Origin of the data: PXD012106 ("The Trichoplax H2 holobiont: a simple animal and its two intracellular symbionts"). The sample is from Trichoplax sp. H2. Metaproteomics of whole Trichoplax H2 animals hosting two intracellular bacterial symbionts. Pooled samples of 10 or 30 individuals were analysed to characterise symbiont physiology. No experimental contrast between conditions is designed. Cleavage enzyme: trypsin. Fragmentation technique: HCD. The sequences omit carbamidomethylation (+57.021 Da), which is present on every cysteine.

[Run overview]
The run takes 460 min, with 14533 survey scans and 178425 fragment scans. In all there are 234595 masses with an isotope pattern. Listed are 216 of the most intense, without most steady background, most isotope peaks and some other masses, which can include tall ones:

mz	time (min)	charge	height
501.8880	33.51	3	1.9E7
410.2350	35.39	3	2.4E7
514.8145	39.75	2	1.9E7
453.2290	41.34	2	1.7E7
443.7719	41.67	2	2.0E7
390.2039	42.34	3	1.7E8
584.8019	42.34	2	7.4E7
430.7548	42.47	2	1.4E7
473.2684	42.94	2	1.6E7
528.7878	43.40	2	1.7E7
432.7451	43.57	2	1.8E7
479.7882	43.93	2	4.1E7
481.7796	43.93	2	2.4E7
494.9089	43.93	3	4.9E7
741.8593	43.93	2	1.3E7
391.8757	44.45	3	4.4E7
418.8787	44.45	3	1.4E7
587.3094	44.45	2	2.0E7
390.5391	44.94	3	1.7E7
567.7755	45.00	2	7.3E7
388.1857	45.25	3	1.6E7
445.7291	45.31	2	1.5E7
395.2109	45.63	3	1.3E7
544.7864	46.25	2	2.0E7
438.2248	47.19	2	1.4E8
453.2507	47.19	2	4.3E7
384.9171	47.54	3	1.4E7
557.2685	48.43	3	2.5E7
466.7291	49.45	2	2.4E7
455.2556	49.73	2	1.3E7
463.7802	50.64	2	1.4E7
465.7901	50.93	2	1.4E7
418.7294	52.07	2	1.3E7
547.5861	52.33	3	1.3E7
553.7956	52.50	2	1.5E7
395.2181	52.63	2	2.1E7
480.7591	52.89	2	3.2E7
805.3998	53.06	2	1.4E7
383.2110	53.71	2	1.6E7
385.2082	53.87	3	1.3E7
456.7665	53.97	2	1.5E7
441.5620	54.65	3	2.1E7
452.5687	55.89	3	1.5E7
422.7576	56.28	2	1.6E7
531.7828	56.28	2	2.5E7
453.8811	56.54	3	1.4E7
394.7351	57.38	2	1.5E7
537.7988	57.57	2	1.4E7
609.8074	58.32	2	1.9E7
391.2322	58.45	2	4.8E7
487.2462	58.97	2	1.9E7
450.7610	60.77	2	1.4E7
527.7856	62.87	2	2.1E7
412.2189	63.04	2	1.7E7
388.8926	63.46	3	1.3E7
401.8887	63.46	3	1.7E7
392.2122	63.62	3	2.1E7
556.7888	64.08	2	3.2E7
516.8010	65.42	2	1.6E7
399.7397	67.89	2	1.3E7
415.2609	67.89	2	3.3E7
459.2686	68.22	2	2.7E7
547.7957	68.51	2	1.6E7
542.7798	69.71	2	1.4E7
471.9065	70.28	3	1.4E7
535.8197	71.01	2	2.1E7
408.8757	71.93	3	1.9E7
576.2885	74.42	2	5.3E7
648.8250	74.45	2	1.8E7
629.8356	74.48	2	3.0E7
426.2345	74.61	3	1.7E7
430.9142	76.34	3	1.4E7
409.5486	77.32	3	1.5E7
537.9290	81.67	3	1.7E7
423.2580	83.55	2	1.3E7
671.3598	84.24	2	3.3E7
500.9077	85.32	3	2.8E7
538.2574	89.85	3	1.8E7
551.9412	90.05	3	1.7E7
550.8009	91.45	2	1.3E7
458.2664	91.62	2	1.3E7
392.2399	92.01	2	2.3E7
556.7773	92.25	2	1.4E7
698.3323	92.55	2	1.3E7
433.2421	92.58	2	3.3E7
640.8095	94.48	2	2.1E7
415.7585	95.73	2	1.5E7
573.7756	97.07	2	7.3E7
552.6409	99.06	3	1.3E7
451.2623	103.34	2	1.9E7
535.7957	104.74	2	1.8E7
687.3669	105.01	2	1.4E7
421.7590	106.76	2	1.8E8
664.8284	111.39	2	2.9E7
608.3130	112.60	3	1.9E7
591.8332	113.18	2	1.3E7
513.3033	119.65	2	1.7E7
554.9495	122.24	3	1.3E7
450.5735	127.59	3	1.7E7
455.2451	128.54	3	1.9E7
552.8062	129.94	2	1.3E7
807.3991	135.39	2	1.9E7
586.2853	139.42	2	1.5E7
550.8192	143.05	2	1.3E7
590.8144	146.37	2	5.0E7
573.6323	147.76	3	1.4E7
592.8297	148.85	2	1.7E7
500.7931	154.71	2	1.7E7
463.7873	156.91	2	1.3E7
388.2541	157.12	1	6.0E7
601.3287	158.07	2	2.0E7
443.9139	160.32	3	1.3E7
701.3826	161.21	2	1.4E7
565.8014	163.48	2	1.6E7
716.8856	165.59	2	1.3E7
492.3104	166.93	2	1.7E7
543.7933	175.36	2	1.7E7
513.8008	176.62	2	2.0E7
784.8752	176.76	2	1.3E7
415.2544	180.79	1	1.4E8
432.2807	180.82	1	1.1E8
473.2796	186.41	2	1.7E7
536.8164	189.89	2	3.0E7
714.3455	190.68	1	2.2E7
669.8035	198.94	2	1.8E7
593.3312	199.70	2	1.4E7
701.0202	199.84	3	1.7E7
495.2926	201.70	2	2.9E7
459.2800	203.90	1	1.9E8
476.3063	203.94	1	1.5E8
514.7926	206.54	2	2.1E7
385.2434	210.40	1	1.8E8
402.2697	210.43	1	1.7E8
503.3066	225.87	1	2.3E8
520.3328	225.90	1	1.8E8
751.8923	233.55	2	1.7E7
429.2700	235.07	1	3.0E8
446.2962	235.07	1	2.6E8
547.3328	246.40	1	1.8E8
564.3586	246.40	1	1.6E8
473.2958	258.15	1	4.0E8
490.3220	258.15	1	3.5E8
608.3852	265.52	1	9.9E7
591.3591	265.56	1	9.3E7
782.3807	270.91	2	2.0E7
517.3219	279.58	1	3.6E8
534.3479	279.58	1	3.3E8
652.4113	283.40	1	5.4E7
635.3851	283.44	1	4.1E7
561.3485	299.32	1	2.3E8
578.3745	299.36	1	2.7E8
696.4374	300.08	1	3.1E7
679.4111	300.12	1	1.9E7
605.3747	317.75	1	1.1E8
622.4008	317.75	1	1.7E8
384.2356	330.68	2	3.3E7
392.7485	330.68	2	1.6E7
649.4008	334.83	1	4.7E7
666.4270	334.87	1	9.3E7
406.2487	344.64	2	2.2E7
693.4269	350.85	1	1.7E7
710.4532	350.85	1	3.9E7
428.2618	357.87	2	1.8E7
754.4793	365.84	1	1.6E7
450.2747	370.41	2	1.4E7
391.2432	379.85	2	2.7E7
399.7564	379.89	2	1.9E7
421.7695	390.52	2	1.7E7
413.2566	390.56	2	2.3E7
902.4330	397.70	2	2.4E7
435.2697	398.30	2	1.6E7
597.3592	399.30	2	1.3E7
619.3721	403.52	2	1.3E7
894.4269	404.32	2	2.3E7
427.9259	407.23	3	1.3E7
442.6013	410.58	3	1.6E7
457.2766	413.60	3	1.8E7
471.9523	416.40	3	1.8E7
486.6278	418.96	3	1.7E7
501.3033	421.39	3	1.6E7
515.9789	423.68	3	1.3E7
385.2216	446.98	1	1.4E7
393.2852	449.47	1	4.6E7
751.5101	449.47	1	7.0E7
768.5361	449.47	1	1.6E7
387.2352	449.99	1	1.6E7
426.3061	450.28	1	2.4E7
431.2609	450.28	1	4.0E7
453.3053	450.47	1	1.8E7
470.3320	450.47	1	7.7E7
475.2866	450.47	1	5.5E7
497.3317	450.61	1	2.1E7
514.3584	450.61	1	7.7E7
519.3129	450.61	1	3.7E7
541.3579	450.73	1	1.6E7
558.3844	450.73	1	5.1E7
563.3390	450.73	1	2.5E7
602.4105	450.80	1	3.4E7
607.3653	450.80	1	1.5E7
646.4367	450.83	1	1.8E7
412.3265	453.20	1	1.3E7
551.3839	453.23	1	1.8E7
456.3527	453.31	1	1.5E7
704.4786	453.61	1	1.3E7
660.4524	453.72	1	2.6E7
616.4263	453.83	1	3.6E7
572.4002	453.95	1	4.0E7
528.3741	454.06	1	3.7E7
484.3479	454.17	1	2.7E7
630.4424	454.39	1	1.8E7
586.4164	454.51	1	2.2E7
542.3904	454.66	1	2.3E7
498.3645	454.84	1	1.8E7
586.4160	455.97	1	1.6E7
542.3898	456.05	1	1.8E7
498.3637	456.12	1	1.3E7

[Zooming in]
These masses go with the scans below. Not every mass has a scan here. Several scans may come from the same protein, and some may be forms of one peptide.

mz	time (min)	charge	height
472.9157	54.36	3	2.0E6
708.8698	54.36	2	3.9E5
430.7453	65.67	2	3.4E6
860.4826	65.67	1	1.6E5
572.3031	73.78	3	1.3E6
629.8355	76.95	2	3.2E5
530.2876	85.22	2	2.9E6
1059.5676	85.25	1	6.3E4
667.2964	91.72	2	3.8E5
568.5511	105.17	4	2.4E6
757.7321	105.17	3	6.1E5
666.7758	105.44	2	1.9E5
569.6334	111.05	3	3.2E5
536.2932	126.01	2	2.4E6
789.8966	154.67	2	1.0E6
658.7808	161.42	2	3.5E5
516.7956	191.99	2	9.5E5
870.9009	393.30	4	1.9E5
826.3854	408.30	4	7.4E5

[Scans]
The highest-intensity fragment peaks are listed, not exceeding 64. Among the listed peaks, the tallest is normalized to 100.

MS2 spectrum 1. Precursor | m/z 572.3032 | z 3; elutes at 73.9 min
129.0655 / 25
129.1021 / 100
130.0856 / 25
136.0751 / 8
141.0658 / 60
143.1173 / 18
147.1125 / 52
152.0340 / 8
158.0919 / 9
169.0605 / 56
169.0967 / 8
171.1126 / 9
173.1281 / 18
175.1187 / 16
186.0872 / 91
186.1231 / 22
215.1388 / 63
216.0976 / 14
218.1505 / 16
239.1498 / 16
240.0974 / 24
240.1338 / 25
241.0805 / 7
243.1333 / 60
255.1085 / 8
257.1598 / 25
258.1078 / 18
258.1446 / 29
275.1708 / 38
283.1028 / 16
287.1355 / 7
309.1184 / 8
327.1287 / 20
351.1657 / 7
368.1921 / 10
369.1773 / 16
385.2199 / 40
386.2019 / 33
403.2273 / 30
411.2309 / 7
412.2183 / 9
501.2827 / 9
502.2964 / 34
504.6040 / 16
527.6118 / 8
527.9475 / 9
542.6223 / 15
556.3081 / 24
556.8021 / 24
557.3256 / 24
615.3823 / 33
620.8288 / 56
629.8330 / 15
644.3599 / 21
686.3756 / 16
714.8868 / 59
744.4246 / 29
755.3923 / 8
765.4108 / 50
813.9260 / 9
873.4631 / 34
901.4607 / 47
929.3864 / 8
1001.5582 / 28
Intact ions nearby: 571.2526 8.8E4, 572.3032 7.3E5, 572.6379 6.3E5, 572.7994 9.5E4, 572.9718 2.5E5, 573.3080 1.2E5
Match: ANTGIEQKEELVQQK [0.99]
Protein: Uncharacterized protein (TRIADDRAFT_60038, B3S747, Trichoplax adhaerens)
Annotation: 129.1021 = y1-H2O; 130.0856 = y1-NH3; 143.1173 = internal GI-CO; 147.1125 = y1; 158.0919 = a2; 169.0605 = b2-NH3; 171.1126 = internal GI; 186.0872 = b2; 215.1388 = internal IE-CO; 216.0976 = internal NT; 240.0974 = internal EQ-H2O; 243.1333 = internal IE; 257.1598 = y2-H2O; 258.1078 = internal EQ; 258.1446 = y2-NH3; 275.1708 = y2; 287.1355 = b3; 327.1287 = b4-NH3; 385.2199 = y3-H2O; 386.2019 = y3-NH3; 403.2273 = y3; 501.2827 = y8++; 502.2964 = y4; 556.3081 = y9-H2O++; 556.8021 = y9-NH3++; 615.3823 = y5; 620.8288 = y10-H2O++; 629.8330 = y10++; 686.3756 = y11++; 714.8868 = y12++; 744.4246 = y6; 765.4108 = y13++; 813.9260 = y14-NH3++; 873.4631 = y7; 1001.5582 = y8

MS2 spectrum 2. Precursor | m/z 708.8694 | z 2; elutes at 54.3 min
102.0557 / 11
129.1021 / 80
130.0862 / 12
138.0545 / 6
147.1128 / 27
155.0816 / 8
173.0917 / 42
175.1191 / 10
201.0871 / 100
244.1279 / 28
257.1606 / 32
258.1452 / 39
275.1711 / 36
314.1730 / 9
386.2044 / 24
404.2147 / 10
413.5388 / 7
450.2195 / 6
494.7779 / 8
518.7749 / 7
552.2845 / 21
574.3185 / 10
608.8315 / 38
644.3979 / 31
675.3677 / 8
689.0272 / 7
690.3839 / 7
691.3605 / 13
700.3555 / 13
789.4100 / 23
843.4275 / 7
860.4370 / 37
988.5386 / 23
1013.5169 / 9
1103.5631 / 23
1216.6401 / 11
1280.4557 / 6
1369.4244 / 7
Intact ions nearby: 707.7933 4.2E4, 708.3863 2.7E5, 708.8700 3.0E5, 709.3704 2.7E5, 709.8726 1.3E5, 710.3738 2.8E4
Match: AELDKANTGIEQK [0.99]
Protein: Uncharacterized protein (TRIADDRAFT_60038, B3S747, Trichoplax adhaerens)
Annotation: 102.0557 = imm. E; 129.1021 = y1-H2O; 130.0862 = y1-NH3; 147.1128 = y1; 173.0917 = a2; 201.0871 = b2; 244.1279 = internal DK; 257.1606 = y2-H2O; 258.1452 = y2-NH3; 275.1711 = y2; 314.1730 = b3; 386.2044 = y3-H2O; 404.2147 = y3; 494.7779 = y9++; 552.2845 = y10++; 574.3185 = y5; 608.8315 = y11++; 675.3677 = y6; 700.3555 = p-NH3++; 789.4100 = y7; 843.4275 = b8; 860.4370 = y8; 988.5386 = y9; 1013.5169 = b10; 1103.5631 = y10; 1216.6401 = y11

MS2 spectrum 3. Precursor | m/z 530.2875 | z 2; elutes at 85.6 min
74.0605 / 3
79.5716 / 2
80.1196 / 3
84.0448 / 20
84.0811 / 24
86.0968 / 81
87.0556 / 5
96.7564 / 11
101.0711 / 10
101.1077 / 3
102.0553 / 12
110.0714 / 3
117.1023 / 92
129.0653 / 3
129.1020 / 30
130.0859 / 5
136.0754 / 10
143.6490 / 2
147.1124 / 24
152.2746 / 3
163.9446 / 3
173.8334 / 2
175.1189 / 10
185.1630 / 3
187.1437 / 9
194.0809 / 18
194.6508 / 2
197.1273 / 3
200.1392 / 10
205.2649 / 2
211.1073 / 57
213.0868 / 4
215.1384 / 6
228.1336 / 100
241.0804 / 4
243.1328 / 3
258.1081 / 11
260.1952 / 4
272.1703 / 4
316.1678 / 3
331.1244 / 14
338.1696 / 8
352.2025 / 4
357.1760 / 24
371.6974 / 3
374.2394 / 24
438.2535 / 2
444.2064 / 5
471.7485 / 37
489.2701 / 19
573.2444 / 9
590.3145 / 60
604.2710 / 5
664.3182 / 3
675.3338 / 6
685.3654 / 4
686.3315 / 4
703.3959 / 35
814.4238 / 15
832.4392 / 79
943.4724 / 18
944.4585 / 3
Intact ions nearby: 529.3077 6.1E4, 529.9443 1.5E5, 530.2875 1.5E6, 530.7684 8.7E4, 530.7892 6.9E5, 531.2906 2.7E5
Match: VQEITDNIK [0.99]
Protein: Uncharacterized protein (TRIADDRAFT_60038, B3S747, Trichoplax adhaerens)
Annotation: 74.0605 = imm. T; 84.0448 = imm. E-H2O; 84.0811 = imm. K-NH3; 86.0968 = imm. L/I; 87.0556 = imm. N; 101.0711 = imm. Q; 101.1077 = imm. K; 102.0553 = imm. E; 129.1020 = y1-H2O; 130.0859 = y1-NH3; 147.1124 = y1; 187.1437 = internal IT-CO; 197.1273 = internal IT-H2O; 200.1392 = a2; 211.1073 = b2-NH3; 215.1384 = internal IT; 228.1336 = b2; 243.1328 = internal EI; 258.1081 = internal QE; 260.1952 = y2; 331.1244 = internal TDN; 352.2025 = y6++; 357.1760 = b3; 374.2394 = y3; 444.2064 = internal ITDN; 471.7485 = y8-H2O++; 489.2701 = y4; 590.3145 = y5; 686.3315 = b6; 703.3959 = y6; 814.4238 = y7-H2O; 832.4392 = y7; 943.4724 = y8-NH3

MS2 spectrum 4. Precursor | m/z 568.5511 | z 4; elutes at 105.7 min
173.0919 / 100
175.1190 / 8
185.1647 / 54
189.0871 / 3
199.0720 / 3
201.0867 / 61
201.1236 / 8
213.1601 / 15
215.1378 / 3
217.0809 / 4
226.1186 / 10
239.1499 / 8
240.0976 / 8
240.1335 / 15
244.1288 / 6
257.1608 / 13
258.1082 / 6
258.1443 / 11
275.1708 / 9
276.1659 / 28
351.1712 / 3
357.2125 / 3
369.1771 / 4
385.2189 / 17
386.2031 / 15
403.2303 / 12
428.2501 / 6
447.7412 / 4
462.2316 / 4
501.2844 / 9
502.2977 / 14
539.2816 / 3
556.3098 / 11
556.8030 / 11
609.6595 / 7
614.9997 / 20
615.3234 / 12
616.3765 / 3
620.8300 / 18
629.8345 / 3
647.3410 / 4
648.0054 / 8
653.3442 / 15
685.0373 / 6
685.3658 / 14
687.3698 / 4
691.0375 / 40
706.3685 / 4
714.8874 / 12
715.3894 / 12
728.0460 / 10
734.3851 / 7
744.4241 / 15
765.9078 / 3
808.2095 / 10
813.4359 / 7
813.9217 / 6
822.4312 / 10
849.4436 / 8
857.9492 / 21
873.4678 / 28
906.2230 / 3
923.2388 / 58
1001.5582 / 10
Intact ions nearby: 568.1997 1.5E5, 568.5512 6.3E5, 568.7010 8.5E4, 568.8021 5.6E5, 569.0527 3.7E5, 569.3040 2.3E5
Against scan 1, the neutral mass is about 556.29 Da heavier. The peaks in common include that scan's y3, y4, y6, y7, y8, y8++, y10++ and y12++.
Match: AELDKANTGIEQKEELVQQK [0.99]
Protein: Uncharacterized protein (TRIADDRAFT_60038, B3S747, Trichoplax adhaerens)
Annotation: 173.0919 = a2; 185.1647 = internal LV-CO; 201.0867 = b2; 213.1601 = internal LV; 240.0976 = internal EQ-H2O; 244.1288 = internal DK; 257.1608 = y2-H2O; 258.1082 = internal EQ; 258.1443 = y2-NH3; 275.1708 = y2; 357.2125 = internal LDK; 385.2189 = y3-H2O; 386.2031 = y3-NH3; 403.2303 = y3; 428.2501 = internal LDKA; 501.2844 = y8++; 502.2977 = y4; 539.2816 = b5-H2O; 556.3098 = y9-H2O++; 556.8030 = y9-NH3++; 614.9997 = y16+++; 620.8300 = y10-H2O++; 629.8345 = y10++; 653.3442 = y17+++; 691.0375 = y18+++; 706.3685 = y12-NH3++; 714.8874 = y12++; 715.3894 = y12++ isotope; 744.4241 = y6; 813.9217 = y14-NH3++; 822.4312 = y14++; 849.4436 = y15-NH3++; 857.9492 = y15++; 873.4678 = y7; 1001.5582 = y8

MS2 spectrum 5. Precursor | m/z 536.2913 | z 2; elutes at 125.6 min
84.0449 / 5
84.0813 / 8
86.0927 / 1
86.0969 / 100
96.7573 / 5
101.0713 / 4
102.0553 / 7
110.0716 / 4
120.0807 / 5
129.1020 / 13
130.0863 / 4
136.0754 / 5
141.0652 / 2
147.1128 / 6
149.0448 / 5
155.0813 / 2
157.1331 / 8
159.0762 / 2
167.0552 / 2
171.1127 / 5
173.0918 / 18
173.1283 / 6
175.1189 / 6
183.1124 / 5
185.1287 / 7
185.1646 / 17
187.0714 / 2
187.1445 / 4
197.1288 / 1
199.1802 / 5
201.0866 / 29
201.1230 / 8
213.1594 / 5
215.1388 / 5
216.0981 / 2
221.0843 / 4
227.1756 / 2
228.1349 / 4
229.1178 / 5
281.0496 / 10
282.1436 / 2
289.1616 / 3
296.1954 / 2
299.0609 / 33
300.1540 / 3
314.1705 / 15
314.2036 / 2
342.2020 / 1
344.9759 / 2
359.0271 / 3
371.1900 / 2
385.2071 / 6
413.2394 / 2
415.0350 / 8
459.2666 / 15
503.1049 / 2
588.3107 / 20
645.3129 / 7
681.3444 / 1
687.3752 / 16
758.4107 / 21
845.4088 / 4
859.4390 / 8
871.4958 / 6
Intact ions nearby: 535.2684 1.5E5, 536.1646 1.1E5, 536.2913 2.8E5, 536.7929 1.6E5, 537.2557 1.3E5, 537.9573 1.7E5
Match: AEIAVEGLNR [0.99]
Protein: Uncharacterized protein (TRIADDRAFT_60038, B3S747, Trichoplax adhaerens)
Annotation: 84.0449 = imm. E-H2O; 86.0969 = imm. L/I; 102.0553 = imm. E; 157.1331 = internal IA-CO; 159.0762 = internal EG-CO; 171.1127 = internal AV; 173.0918 = a2; 175.1189 = y1; 185.1287 = internal IA; 187.0714 = internal EG; 201.0866 = b2; 201.1230 = internal VE-CO; 228.1349 = internal LN; 229.1178 = internal VE; 282.1436 = internal AVE-H2O; 289.1616 = y2; 300.1540 = internal AVE; 314.1705 = b3; 385.2071 = b4; 413.2394 = internal EIAV; 459.2666 = y4; 588.3107 = y5; 687.3752 = y6; 758.4107 = y7; 871.4958 = y8

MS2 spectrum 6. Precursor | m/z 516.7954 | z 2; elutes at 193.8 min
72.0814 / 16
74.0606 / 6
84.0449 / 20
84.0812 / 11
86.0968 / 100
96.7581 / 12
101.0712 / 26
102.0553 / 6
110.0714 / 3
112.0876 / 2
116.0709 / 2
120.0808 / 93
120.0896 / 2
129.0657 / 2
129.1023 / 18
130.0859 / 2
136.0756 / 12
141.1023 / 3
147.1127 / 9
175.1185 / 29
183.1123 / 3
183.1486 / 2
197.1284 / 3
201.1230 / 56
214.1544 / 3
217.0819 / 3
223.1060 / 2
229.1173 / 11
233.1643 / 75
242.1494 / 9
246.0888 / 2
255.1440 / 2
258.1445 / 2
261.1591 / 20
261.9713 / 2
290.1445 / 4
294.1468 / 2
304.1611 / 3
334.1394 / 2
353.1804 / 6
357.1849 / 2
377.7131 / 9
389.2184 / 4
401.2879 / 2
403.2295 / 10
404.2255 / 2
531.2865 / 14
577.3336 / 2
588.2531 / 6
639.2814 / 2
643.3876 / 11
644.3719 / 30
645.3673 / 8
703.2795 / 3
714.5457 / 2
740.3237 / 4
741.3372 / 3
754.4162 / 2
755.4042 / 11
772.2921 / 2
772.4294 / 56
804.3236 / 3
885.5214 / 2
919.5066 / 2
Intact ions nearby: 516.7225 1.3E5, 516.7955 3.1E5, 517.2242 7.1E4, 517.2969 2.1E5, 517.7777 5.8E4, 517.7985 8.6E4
Match: FLQLQIDR [0.99]
Protein: Uncharacterized protein (TRIADDRAFT_60038, B3S747, Trichoplax adhaerens)
Annotation: 84.0449 = imm. Q-NH3; 86.0968 = imm. L/I; 101.0712 = imm. Q; 112.0876 = imm. R-NH3; 120.0808 = imm. F; 175.1185 = y1; 201.1230 = internal ID-CO; 214.1544 = internal LQ-CO; 229.1173 = internal ID; 233.1643 = a2; 242.1494 = internal LQ; 261.1591 = b2; 290.1445 = y2; 377.7131 = y6-H2O++; 389.2184 = b3; 403.2295 = y3; 531.2865 = y4; 644.3719 = y5; 754.4162 = y6-H2O; 755.4042 = y6-NH3; 772.4294 = y6; 885.5214 = y7

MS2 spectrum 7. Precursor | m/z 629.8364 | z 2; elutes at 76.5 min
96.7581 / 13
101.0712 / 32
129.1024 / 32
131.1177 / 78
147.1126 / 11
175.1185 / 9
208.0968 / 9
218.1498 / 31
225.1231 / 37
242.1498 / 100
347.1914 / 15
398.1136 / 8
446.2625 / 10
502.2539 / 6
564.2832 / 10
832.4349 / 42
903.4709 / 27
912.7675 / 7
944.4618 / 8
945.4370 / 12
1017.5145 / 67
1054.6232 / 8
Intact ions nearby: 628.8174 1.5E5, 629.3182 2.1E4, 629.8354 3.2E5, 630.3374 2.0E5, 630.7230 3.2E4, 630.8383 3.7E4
Match: unassigned

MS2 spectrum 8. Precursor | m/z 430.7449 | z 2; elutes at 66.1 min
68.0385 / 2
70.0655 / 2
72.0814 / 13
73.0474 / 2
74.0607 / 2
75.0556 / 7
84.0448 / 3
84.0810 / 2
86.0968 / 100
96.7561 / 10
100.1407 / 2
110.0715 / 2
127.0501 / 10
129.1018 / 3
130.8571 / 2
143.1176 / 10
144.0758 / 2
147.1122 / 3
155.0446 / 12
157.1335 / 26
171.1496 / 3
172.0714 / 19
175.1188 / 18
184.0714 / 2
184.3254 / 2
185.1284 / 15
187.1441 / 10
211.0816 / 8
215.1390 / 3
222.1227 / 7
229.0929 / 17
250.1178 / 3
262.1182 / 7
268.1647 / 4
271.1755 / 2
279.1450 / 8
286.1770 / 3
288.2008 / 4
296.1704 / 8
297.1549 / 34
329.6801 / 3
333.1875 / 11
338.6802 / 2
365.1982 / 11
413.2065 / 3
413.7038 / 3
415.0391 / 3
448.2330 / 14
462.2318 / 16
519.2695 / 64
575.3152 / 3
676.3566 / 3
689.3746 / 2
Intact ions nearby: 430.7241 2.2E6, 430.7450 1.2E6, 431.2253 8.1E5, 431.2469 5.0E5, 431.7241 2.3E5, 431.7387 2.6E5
Match: LATLEGTR [0.98]
Protein: Uncharacterized protein (TRIADDRAFT_60038, B3S747, Trichoplax adhaerens)
Annotation: 74.0607 = imm. T; 84.0448 = imm. E-H2O; 86.0968 = imm. L/I; 157.1335 = a2; 175.1188 = y1; 185.1284 = b2; 187.1441 = internal TL-CO; 215.1390 = internal TL; 268.1647 = b3-H2O; 286.1770 = b3; 329.6801 = y6-H2O++; 333.1875 = y3; 338.6802 = y6++; 365.1982 = y7-H2O++; 462.2318 = y4; 575.3152 = y5; 676.3566 = y6
Likely interfering peptide: GNGIACIR, 2+, precursor 430.72. Ions: 172.0714 = b2; 229.0929 = b3; 288.2008 = y2; 448.2330 = y3; 519.2695 = y4; 689.3746 = y6

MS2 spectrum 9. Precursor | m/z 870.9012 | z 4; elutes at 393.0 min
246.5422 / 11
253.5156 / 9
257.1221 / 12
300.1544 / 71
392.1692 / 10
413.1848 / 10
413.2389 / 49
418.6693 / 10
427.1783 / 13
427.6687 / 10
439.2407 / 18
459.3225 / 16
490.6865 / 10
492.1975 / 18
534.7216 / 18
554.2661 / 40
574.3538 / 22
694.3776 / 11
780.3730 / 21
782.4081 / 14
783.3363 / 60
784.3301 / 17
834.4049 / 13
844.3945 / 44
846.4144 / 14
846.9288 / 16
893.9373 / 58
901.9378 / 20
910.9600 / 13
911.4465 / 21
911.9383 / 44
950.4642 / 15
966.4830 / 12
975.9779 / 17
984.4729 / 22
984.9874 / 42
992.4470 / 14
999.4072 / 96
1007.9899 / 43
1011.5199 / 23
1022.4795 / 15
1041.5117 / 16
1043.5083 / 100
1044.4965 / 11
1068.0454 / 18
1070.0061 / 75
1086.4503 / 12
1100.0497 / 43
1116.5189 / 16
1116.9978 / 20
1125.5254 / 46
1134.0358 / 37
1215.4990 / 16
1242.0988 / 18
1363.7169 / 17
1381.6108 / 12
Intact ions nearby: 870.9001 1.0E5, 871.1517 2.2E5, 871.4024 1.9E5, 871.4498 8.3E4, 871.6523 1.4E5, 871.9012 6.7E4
Match: RAPNDNDSESQQGNFEEAETSMNELIDKLAK [0.90]
Protein: Uncharacterized protein (TRIADDRAFT_60038, B3S747, Trichoplax adhaerens)
Annotation: 392.1692 = b7++; 427.1783 = b8-NH3++; 439.2407 = b4; 459.3225 = y4; 534.7216 = b10-H2O++; 554.2661 = b5; 574.3538 = y5; 783.3363 = b7; 846.4144 = y15++; 901.9378 = y16-H2O++; 910.9600 = y16++; 975.9779 = y17-NH3++; 984.4729 = y17++; 999.4072 = b9; 1041.5117 = y18++; 1070.0061 = y19++; 1086.4503 = b10; 1125.5254 = y20-NH3++; 1134.0358 = y20++

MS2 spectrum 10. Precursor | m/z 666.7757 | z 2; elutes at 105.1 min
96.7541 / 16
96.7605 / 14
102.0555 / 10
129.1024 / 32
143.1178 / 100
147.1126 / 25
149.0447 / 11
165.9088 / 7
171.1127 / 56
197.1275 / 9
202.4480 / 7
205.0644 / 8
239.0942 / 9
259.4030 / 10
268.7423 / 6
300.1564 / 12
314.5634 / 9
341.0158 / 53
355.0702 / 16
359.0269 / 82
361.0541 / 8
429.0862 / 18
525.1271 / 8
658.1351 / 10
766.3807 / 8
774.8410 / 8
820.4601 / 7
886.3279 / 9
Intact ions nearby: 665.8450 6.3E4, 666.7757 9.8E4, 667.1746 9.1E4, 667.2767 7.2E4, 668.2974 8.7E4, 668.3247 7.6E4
Match: GLEFDM[+15.9949]TSCEK [0.90]
Protein: Uncharacterized protein (TRIADDRAFT_60038, B3S747, Trichoplax adhaerens)
Annotation: 102.0555 = imm. E; 129.1024 = y1-H2O; 143.1178 = a2; 147.1126 = y1; 171.1127 = b2; 300.1564 = b3; 886.3279 = y7

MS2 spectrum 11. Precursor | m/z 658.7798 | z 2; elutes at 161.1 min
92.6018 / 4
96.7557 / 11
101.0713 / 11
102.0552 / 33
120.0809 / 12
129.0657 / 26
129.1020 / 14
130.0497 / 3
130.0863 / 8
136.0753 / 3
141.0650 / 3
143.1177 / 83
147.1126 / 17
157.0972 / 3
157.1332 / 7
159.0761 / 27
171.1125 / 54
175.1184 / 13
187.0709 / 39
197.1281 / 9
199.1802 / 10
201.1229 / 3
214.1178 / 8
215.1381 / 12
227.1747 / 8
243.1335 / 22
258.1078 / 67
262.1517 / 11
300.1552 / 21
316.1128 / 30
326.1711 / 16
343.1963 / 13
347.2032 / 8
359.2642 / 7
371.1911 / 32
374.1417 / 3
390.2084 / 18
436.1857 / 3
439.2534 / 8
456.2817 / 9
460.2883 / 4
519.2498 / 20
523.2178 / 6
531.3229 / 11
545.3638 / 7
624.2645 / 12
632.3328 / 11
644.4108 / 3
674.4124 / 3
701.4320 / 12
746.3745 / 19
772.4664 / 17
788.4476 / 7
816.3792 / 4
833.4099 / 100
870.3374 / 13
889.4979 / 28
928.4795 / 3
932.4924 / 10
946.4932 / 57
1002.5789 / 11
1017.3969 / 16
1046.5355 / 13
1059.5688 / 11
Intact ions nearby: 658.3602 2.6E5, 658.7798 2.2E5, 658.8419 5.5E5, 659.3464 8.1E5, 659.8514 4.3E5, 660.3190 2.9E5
Relative to scan 10, this peptide measures about 15.99 Da lighter. The peaks in common include that scan's b2, b3 and y1. Moved by the same mass: that scan's y7 to 870.3374.
Match: GLEFDMTSCEK [0.99]
Protein: Uncharacterized protein (TRIADDRAFT_60038, B3S747, Trichoplax adhaerens)
Annotation: 102.0552 = imm. E; 120.0809 = imm. F; 129.1020 = y1-H2O; 130.0863 = y1-NH3; 143.1177 = a2; 147.1126 = y1; 171.1125 = b2; 300.1552 = b3; 436.1857 = y3; 523.2178 = y4; 624.2645 = y5; 870.3374 = y7; 1017.3969 = y8
Likely interfering peptide: AVVNCAGIAIATR, 2+, precursor 658.36. Ions: 175.1184 = y1; 347.2032 = y3; 460.2883 = y4; 531.3229 = y5; 644.4108 = y6; 701.4320 = y7; 772.4664 = y8; 932.4924 = y9; 1046.5355 = y10

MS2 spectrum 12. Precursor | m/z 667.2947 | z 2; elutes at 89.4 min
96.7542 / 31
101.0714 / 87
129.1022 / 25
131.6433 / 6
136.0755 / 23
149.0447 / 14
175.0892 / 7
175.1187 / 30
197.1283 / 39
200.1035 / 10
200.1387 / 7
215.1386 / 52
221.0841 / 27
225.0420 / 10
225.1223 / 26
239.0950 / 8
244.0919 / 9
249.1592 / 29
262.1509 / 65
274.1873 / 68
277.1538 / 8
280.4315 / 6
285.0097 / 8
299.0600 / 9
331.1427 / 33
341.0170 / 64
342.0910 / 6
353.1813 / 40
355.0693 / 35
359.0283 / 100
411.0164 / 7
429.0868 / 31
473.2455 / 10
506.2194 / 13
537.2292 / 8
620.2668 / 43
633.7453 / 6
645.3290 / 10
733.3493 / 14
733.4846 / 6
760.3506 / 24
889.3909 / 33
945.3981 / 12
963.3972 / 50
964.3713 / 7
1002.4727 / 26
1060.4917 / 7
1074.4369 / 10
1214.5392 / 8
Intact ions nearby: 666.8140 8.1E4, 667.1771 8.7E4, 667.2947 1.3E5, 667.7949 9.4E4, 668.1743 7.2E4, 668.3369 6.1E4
Match: ELQDDINEDSR [0.99]
Protein: Uncharacterized protein (TRIADDRAFT_60038, B3S747, Trichoplax adhaerens)
Annotation: 101.0714 = imm. Q; 175.1187 = y1; 215.1386 = a2; 225.1223 = b2-H2O; 262.1509 = y2; 353.1813 = b3-H2O; 506.2194 = y4; 537.2292 = y9-H2O++; 620.2668 = y5; 733.3493 = y6; 945.3981 = y8-H2O; 963.3972 = y8; 1074.4369 = y9-NH3

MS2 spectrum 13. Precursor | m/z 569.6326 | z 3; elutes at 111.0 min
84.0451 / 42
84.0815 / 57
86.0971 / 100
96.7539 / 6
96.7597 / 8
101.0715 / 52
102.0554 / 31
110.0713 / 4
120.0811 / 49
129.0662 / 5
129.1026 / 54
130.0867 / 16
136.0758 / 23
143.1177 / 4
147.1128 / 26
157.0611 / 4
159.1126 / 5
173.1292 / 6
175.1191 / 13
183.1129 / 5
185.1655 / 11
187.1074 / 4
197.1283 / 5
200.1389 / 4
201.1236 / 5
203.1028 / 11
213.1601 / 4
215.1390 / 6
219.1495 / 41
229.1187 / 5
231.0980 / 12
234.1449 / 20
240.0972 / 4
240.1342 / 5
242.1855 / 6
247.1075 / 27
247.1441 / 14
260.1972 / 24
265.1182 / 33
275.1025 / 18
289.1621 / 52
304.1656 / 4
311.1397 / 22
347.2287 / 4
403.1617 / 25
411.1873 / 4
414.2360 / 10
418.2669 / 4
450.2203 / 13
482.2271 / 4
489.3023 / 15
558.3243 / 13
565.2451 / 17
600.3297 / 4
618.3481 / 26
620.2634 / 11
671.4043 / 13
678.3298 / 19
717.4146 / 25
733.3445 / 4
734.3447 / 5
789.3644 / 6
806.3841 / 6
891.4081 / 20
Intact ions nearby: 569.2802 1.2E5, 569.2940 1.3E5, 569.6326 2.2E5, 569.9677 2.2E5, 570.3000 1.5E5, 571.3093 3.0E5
Match: KQLSTLTEQLDSSEK [0.99]
Protein: Uncharacterized protein (TRIADDRAFT_60038, B3S747, Trichoplax adhaerens)
Annotation: 84.0451 = imm. E-H2O; 84.0815 = imm. K-NH3; 86.0971 = imm. L/I; 101.0715 = imm. Q; 102.0554 = imm. E; 120.0811 = b2-H2O++; 129.1026 = y1-H2O; 130.0867 = y1-NH3; 147.1128 = y1; 240.1342 = b2-NH3; 450.2203 = y4; 558.3243 = b5; 565.2451 = y5; 671.4043 = b6; 678.3298 = y6; 789.3644 = y7-NH3; 806.3841 = y7

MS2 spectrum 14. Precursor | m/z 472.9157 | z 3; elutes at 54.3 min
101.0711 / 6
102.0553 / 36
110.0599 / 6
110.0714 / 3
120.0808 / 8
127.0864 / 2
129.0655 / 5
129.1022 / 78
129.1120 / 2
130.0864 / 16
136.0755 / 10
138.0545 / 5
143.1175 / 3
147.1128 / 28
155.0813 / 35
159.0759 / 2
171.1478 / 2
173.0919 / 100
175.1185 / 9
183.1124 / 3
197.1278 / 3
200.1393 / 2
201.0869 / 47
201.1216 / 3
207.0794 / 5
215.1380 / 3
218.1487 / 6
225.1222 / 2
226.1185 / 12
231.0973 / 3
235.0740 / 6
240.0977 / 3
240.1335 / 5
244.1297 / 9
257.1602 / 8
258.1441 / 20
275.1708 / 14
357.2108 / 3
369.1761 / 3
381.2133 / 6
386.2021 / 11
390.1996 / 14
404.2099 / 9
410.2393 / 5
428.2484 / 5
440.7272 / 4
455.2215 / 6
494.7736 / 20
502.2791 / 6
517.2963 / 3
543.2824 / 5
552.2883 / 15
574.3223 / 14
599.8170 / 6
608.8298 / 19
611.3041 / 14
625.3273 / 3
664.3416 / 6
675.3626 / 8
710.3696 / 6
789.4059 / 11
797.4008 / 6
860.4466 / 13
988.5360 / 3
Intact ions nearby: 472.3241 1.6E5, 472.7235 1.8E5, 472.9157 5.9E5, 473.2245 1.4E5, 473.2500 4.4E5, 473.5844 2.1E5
Same neutral mass as scan 2, in a different charge state and at about the same time. The peaks in common include scan 2's y5, y6, y7, y8, y9, y9++, y10++ and y11++.
Match: AELDKANTGIEQK [0.99]
Protein: Uncharacterized protein (TRIADDRAFT_60038, B3S747, Trichoplax adhaerens)
Annotation: 101.0711 = imm. Q; 102.0553 = imm. E; 129.1022 = y1-H2O; 130.0864 = y1-NH3; 147.1128 = y1; 159.0759 = internal TG; 173.0919 = a2; 200.1393 = internal KA; 201.0869 = b2; 244.1297 = internal DK; 257.1602 = y2-H2O; 258.1441 = y2-NH3; 275.1708 = y2; 357.2108 = internal LDK; 386.2021 = y3-H2O; 404.2099 = y3; 428.2484 = internal LDKA; 494.7736 = y9++; 517.2963 = y4; 543.2824 = y10-H2O++; 552.2883 = y10++; 574.3223 = y5; 599.8170 = y11-H2O++; 608.8298 = y11++; 611.3041 = b6-NH3; 664.3416 = y12-H2O++; 675.3626 = y6; 789.4059 = y7; 860.4466 = y8; 988.5360 = y9

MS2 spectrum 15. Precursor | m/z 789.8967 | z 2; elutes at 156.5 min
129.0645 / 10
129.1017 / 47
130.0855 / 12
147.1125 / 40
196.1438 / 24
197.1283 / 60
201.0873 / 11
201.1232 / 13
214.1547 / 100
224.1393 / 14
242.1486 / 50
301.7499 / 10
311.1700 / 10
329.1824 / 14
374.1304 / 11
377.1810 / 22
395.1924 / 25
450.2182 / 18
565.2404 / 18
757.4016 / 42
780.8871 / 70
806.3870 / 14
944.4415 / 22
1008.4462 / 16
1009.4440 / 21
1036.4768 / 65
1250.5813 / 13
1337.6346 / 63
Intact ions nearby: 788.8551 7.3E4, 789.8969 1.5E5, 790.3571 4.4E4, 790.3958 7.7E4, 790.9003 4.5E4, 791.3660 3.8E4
Compared with scan 13, the neutral mass is about 128.10 Da lighter. The peaks in common include that scan's y1, y4, y5 and y7.
Match: QLSTLTEQLDSSEK [0.99]
Protein: Uncharacterized protein (TRIADDRAFT_60038, B3S747, Trichoplax adhaerens)
Annotation: 129.1017 = y1-H2O; 130.0855 = y1-NH3; 147.1125 = y1; 201.1232 = internal LS; 214.1547 = a2; 224.1393 = b2-H2O; 242.1486 = b2; 311.1700 = b3-H2O; 329.1824 = b3; 450.2182 = y4; 565.2404 = y5; 780.8871 = p-H2O++; 806.3870 = y7; 1036.4768 = y9; 1337.6346 = y12

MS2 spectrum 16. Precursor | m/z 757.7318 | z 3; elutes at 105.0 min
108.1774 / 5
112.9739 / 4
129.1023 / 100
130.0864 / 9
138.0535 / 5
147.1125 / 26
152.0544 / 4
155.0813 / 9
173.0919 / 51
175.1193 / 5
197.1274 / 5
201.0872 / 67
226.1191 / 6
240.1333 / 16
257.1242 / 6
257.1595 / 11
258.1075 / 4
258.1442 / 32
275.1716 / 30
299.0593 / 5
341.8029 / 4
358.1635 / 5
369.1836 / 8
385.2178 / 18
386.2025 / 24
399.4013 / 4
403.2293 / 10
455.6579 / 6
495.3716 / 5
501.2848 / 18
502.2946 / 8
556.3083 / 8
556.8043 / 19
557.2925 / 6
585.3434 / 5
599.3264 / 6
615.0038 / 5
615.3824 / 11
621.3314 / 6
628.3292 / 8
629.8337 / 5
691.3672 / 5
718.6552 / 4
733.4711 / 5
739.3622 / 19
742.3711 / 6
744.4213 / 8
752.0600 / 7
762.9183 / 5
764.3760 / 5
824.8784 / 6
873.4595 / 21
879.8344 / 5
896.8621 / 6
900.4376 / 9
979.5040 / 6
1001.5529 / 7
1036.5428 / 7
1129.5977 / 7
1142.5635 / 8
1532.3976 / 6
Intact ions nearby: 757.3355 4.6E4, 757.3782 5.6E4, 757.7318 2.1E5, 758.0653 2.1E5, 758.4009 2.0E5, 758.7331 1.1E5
Same neutral mass as scan 4, in a different charge state. Recurring here: scan 4's y2, y3, y4, y6, y7, y8, y8++ and y10++.
Match: AELDKANTGIEQKEELVQQK [0.99]
Protein: Uncharacterized protein (TRIADDRAFT_60038, B3S747, Trichoplax adhaerens)
Annotation: 129.1023 = y1-H2O; 130.0864 = y1-NH3; 147.1125 = y1; 173.0919 = a2; 201.0872 = b2; 257.1242 = internal QQ; 257.1595 = y2-H2O; 258.1075 = internal EQ; 258.1442 = y2-NH3; 275.1716 = y2; 385.2178 = y3-H2O; 386.2025 = y3-NH3; 403.2293 = y3; 501.2848 = y8++; 502.2946 = y4; 556.3083 = y9-H2O++; 556.8043 = y9-NH3++; 557.2925 = b5; 615.3824 = y5; 628.3292 = b6; 629.8337 = y10++; 742.3711 = b7; 744.4213 = y6; 752.0600 = p-NH3+++; 764.3760 = b14++; 873.4595 = y7; 900.4376 = b9; 979.5040 = y17++; 1001.5529 = y8; 1142.5635 = b11

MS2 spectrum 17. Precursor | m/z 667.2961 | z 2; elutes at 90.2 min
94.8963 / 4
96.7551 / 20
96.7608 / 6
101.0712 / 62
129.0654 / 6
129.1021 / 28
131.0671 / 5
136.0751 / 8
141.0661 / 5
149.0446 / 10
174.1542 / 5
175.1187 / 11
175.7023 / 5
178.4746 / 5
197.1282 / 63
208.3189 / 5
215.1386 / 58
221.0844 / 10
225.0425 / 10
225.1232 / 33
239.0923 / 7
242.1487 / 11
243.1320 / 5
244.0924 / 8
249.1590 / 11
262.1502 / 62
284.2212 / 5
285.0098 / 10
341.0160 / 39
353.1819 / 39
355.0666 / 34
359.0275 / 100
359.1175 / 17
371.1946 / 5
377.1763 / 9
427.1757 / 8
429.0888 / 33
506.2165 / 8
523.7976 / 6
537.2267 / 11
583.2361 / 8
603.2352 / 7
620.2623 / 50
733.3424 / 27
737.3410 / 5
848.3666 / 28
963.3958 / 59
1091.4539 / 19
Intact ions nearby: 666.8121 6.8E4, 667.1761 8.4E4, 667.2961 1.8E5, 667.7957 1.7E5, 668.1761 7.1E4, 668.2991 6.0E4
Same precursor as scan 12. Recurring here: scan 12's y1, y2, y4, y5, y6 and y8.
Match: ELQDDINEDSR [0.99]
Protein: Uncharacterized protein (TRIADDRAFT_60038, B3S747, Trichoplax adhaerens)
Annotation: 101.0712 = imm. Q; 175.1187 = y1; 215.1386 = a2; 225.1232 = b2-H2O; 242.1487 = internal LQ; 243.1320 = b2; 244.0924 = internal QD; 262.1502 = y2; 353.1819 = b3-H2O; 359.1175 = internal QDD; 371.1946 = b3; 377.1763 = y3; 506.2165 = y4; 537.2267 = y9-H2O++; 583.2361 = b5-H2O; 603.2352 = y5-NH3; 620.2623 = y5; 733.3424 = y6; 848.3666 = y7; 963.3958 = y8; 1091.4539 = y9

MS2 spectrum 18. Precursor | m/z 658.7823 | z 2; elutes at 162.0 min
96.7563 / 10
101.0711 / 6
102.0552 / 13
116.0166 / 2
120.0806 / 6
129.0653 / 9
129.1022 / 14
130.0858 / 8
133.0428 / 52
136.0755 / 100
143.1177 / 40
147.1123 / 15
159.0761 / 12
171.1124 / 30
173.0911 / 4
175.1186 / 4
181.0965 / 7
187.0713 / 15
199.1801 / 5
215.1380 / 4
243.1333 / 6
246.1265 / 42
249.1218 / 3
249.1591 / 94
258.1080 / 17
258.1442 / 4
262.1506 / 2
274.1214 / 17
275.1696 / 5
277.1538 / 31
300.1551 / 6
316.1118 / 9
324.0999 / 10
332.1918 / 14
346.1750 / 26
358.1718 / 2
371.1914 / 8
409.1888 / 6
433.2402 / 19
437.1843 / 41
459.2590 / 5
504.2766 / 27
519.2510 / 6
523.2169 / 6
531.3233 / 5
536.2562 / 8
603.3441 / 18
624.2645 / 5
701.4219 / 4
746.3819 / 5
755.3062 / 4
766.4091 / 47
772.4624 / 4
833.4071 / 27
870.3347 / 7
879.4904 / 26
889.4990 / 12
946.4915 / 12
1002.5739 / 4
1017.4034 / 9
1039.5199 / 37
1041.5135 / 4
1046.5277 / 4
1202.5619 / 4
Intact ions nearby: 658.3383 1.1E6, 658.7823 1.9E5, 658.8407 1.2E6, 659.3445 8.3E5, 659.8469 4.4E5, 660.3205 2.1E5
Same precursor as scan 11. The peaks in common include scan 11's b2, b3, y1, y4, y5, y7 and y8.
Match: GLEFDMTSCEK [0.90]
Protein: Uncharacterized protein (TRIADDRAFT_60038, B3S747, Trichoplax adhaerens)
Annotation: 102.0552 = imm. E; 120.0806 = imm. F; 129.1022 = y1-H2O; 130.0858 = y1-NH3; 133.0428 = imm. C(cam); 143.1177 = a2; 147.1123 = y1; 171.1124 = b2; 258.1442 = y2-H2O; 300.1551 = b3; 523.2169 = y4; 624.2645 = y5; 755.3062 = y6; 870.3347 = y7; 1017.4034 = y8
Likely interfering peptide: LYCIYVATGQK, 2+, precursor 658.34. Ions: 275.1696 = y2; 277.1538 = b2; 332.1918 = y3; 433.2402 = y4; 437.1843 = b3; 504.2766 = y5; 603.3441 = y6; 766.4091 = y7; 879.4904 = y8; 1039.5199 = y9

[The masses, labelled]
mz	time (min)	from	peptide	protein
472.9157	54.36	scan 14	AELDKANTGIEQK	Uncharacterized protein (B3S747)
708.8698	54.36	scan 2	AELDKANTGIEQK	Uncharacterized protein (B3S747)
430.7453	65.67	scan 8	LATLEGTR	Uncharacterized protein (B3S747)
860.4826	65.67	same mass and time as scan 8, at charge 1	LATLEGTR	Uncharacterized protein (B3S747)
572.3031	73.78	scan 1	ANTGIEQKEELVQQK	Uncharacterized protein (B3S747)
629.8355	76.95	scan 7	unassigned	-
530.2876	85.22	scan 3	VQEITDNIK	Uncharacterized protein (B3S747)
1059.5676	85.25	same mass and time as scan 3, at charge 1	VQEITDNIK	Uncharacterized protein (B3S747)
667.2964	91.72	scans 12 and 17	ELQDDINEDSR	Uncharacterized protein (B3S747)
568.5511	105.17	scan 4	AELDKANTGIEQKEELVQQK	Uncharacterized protein (B3S747)
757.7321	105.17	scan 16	AELDKANTGIEQKEELVQQK	Uncharacterized protein (B3S747)
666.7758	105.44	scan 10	GLEFDM[+15.9949]TSCEK	Uncharacterized protein (B3S747)
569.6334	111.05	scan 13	KQLSTLTEQLDSSEK	Uncharacterized protein (B3S747)
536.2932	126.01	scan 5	AEIAVEGLNR	Uncharacterized protein (B3S747)
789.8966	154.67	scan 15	QLSTLTEQLDSSEK	Uncharacterized protein (B3S747)
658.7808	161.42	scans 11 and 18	GLEFDMTSCEK	Uncharacterized protein (B3S747)
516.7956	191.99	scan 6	FLQLQIDR	Uncharacterized protein (B3S747)
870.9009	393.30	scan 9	RAPNDNDSESQQGNFEEAETSMNELIDKLAK	Uncharacterized protein (B3S747)
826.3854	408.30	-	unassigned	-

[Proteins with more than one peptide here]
- Scans 1, 2, 3, 4, 5, 6, 8, 9, 10, 11, 12, 13, 14, 15, 16, 17 and 18: 12 peptides of Uncharacterized protein (TRIADDRAFT_60038, B3S747, Trichoplax adhaerens). These scans cover residues 14-28, 50-60, 68-78, 85-112, 146-155, 193-223 and 237-253 of its 263 residues.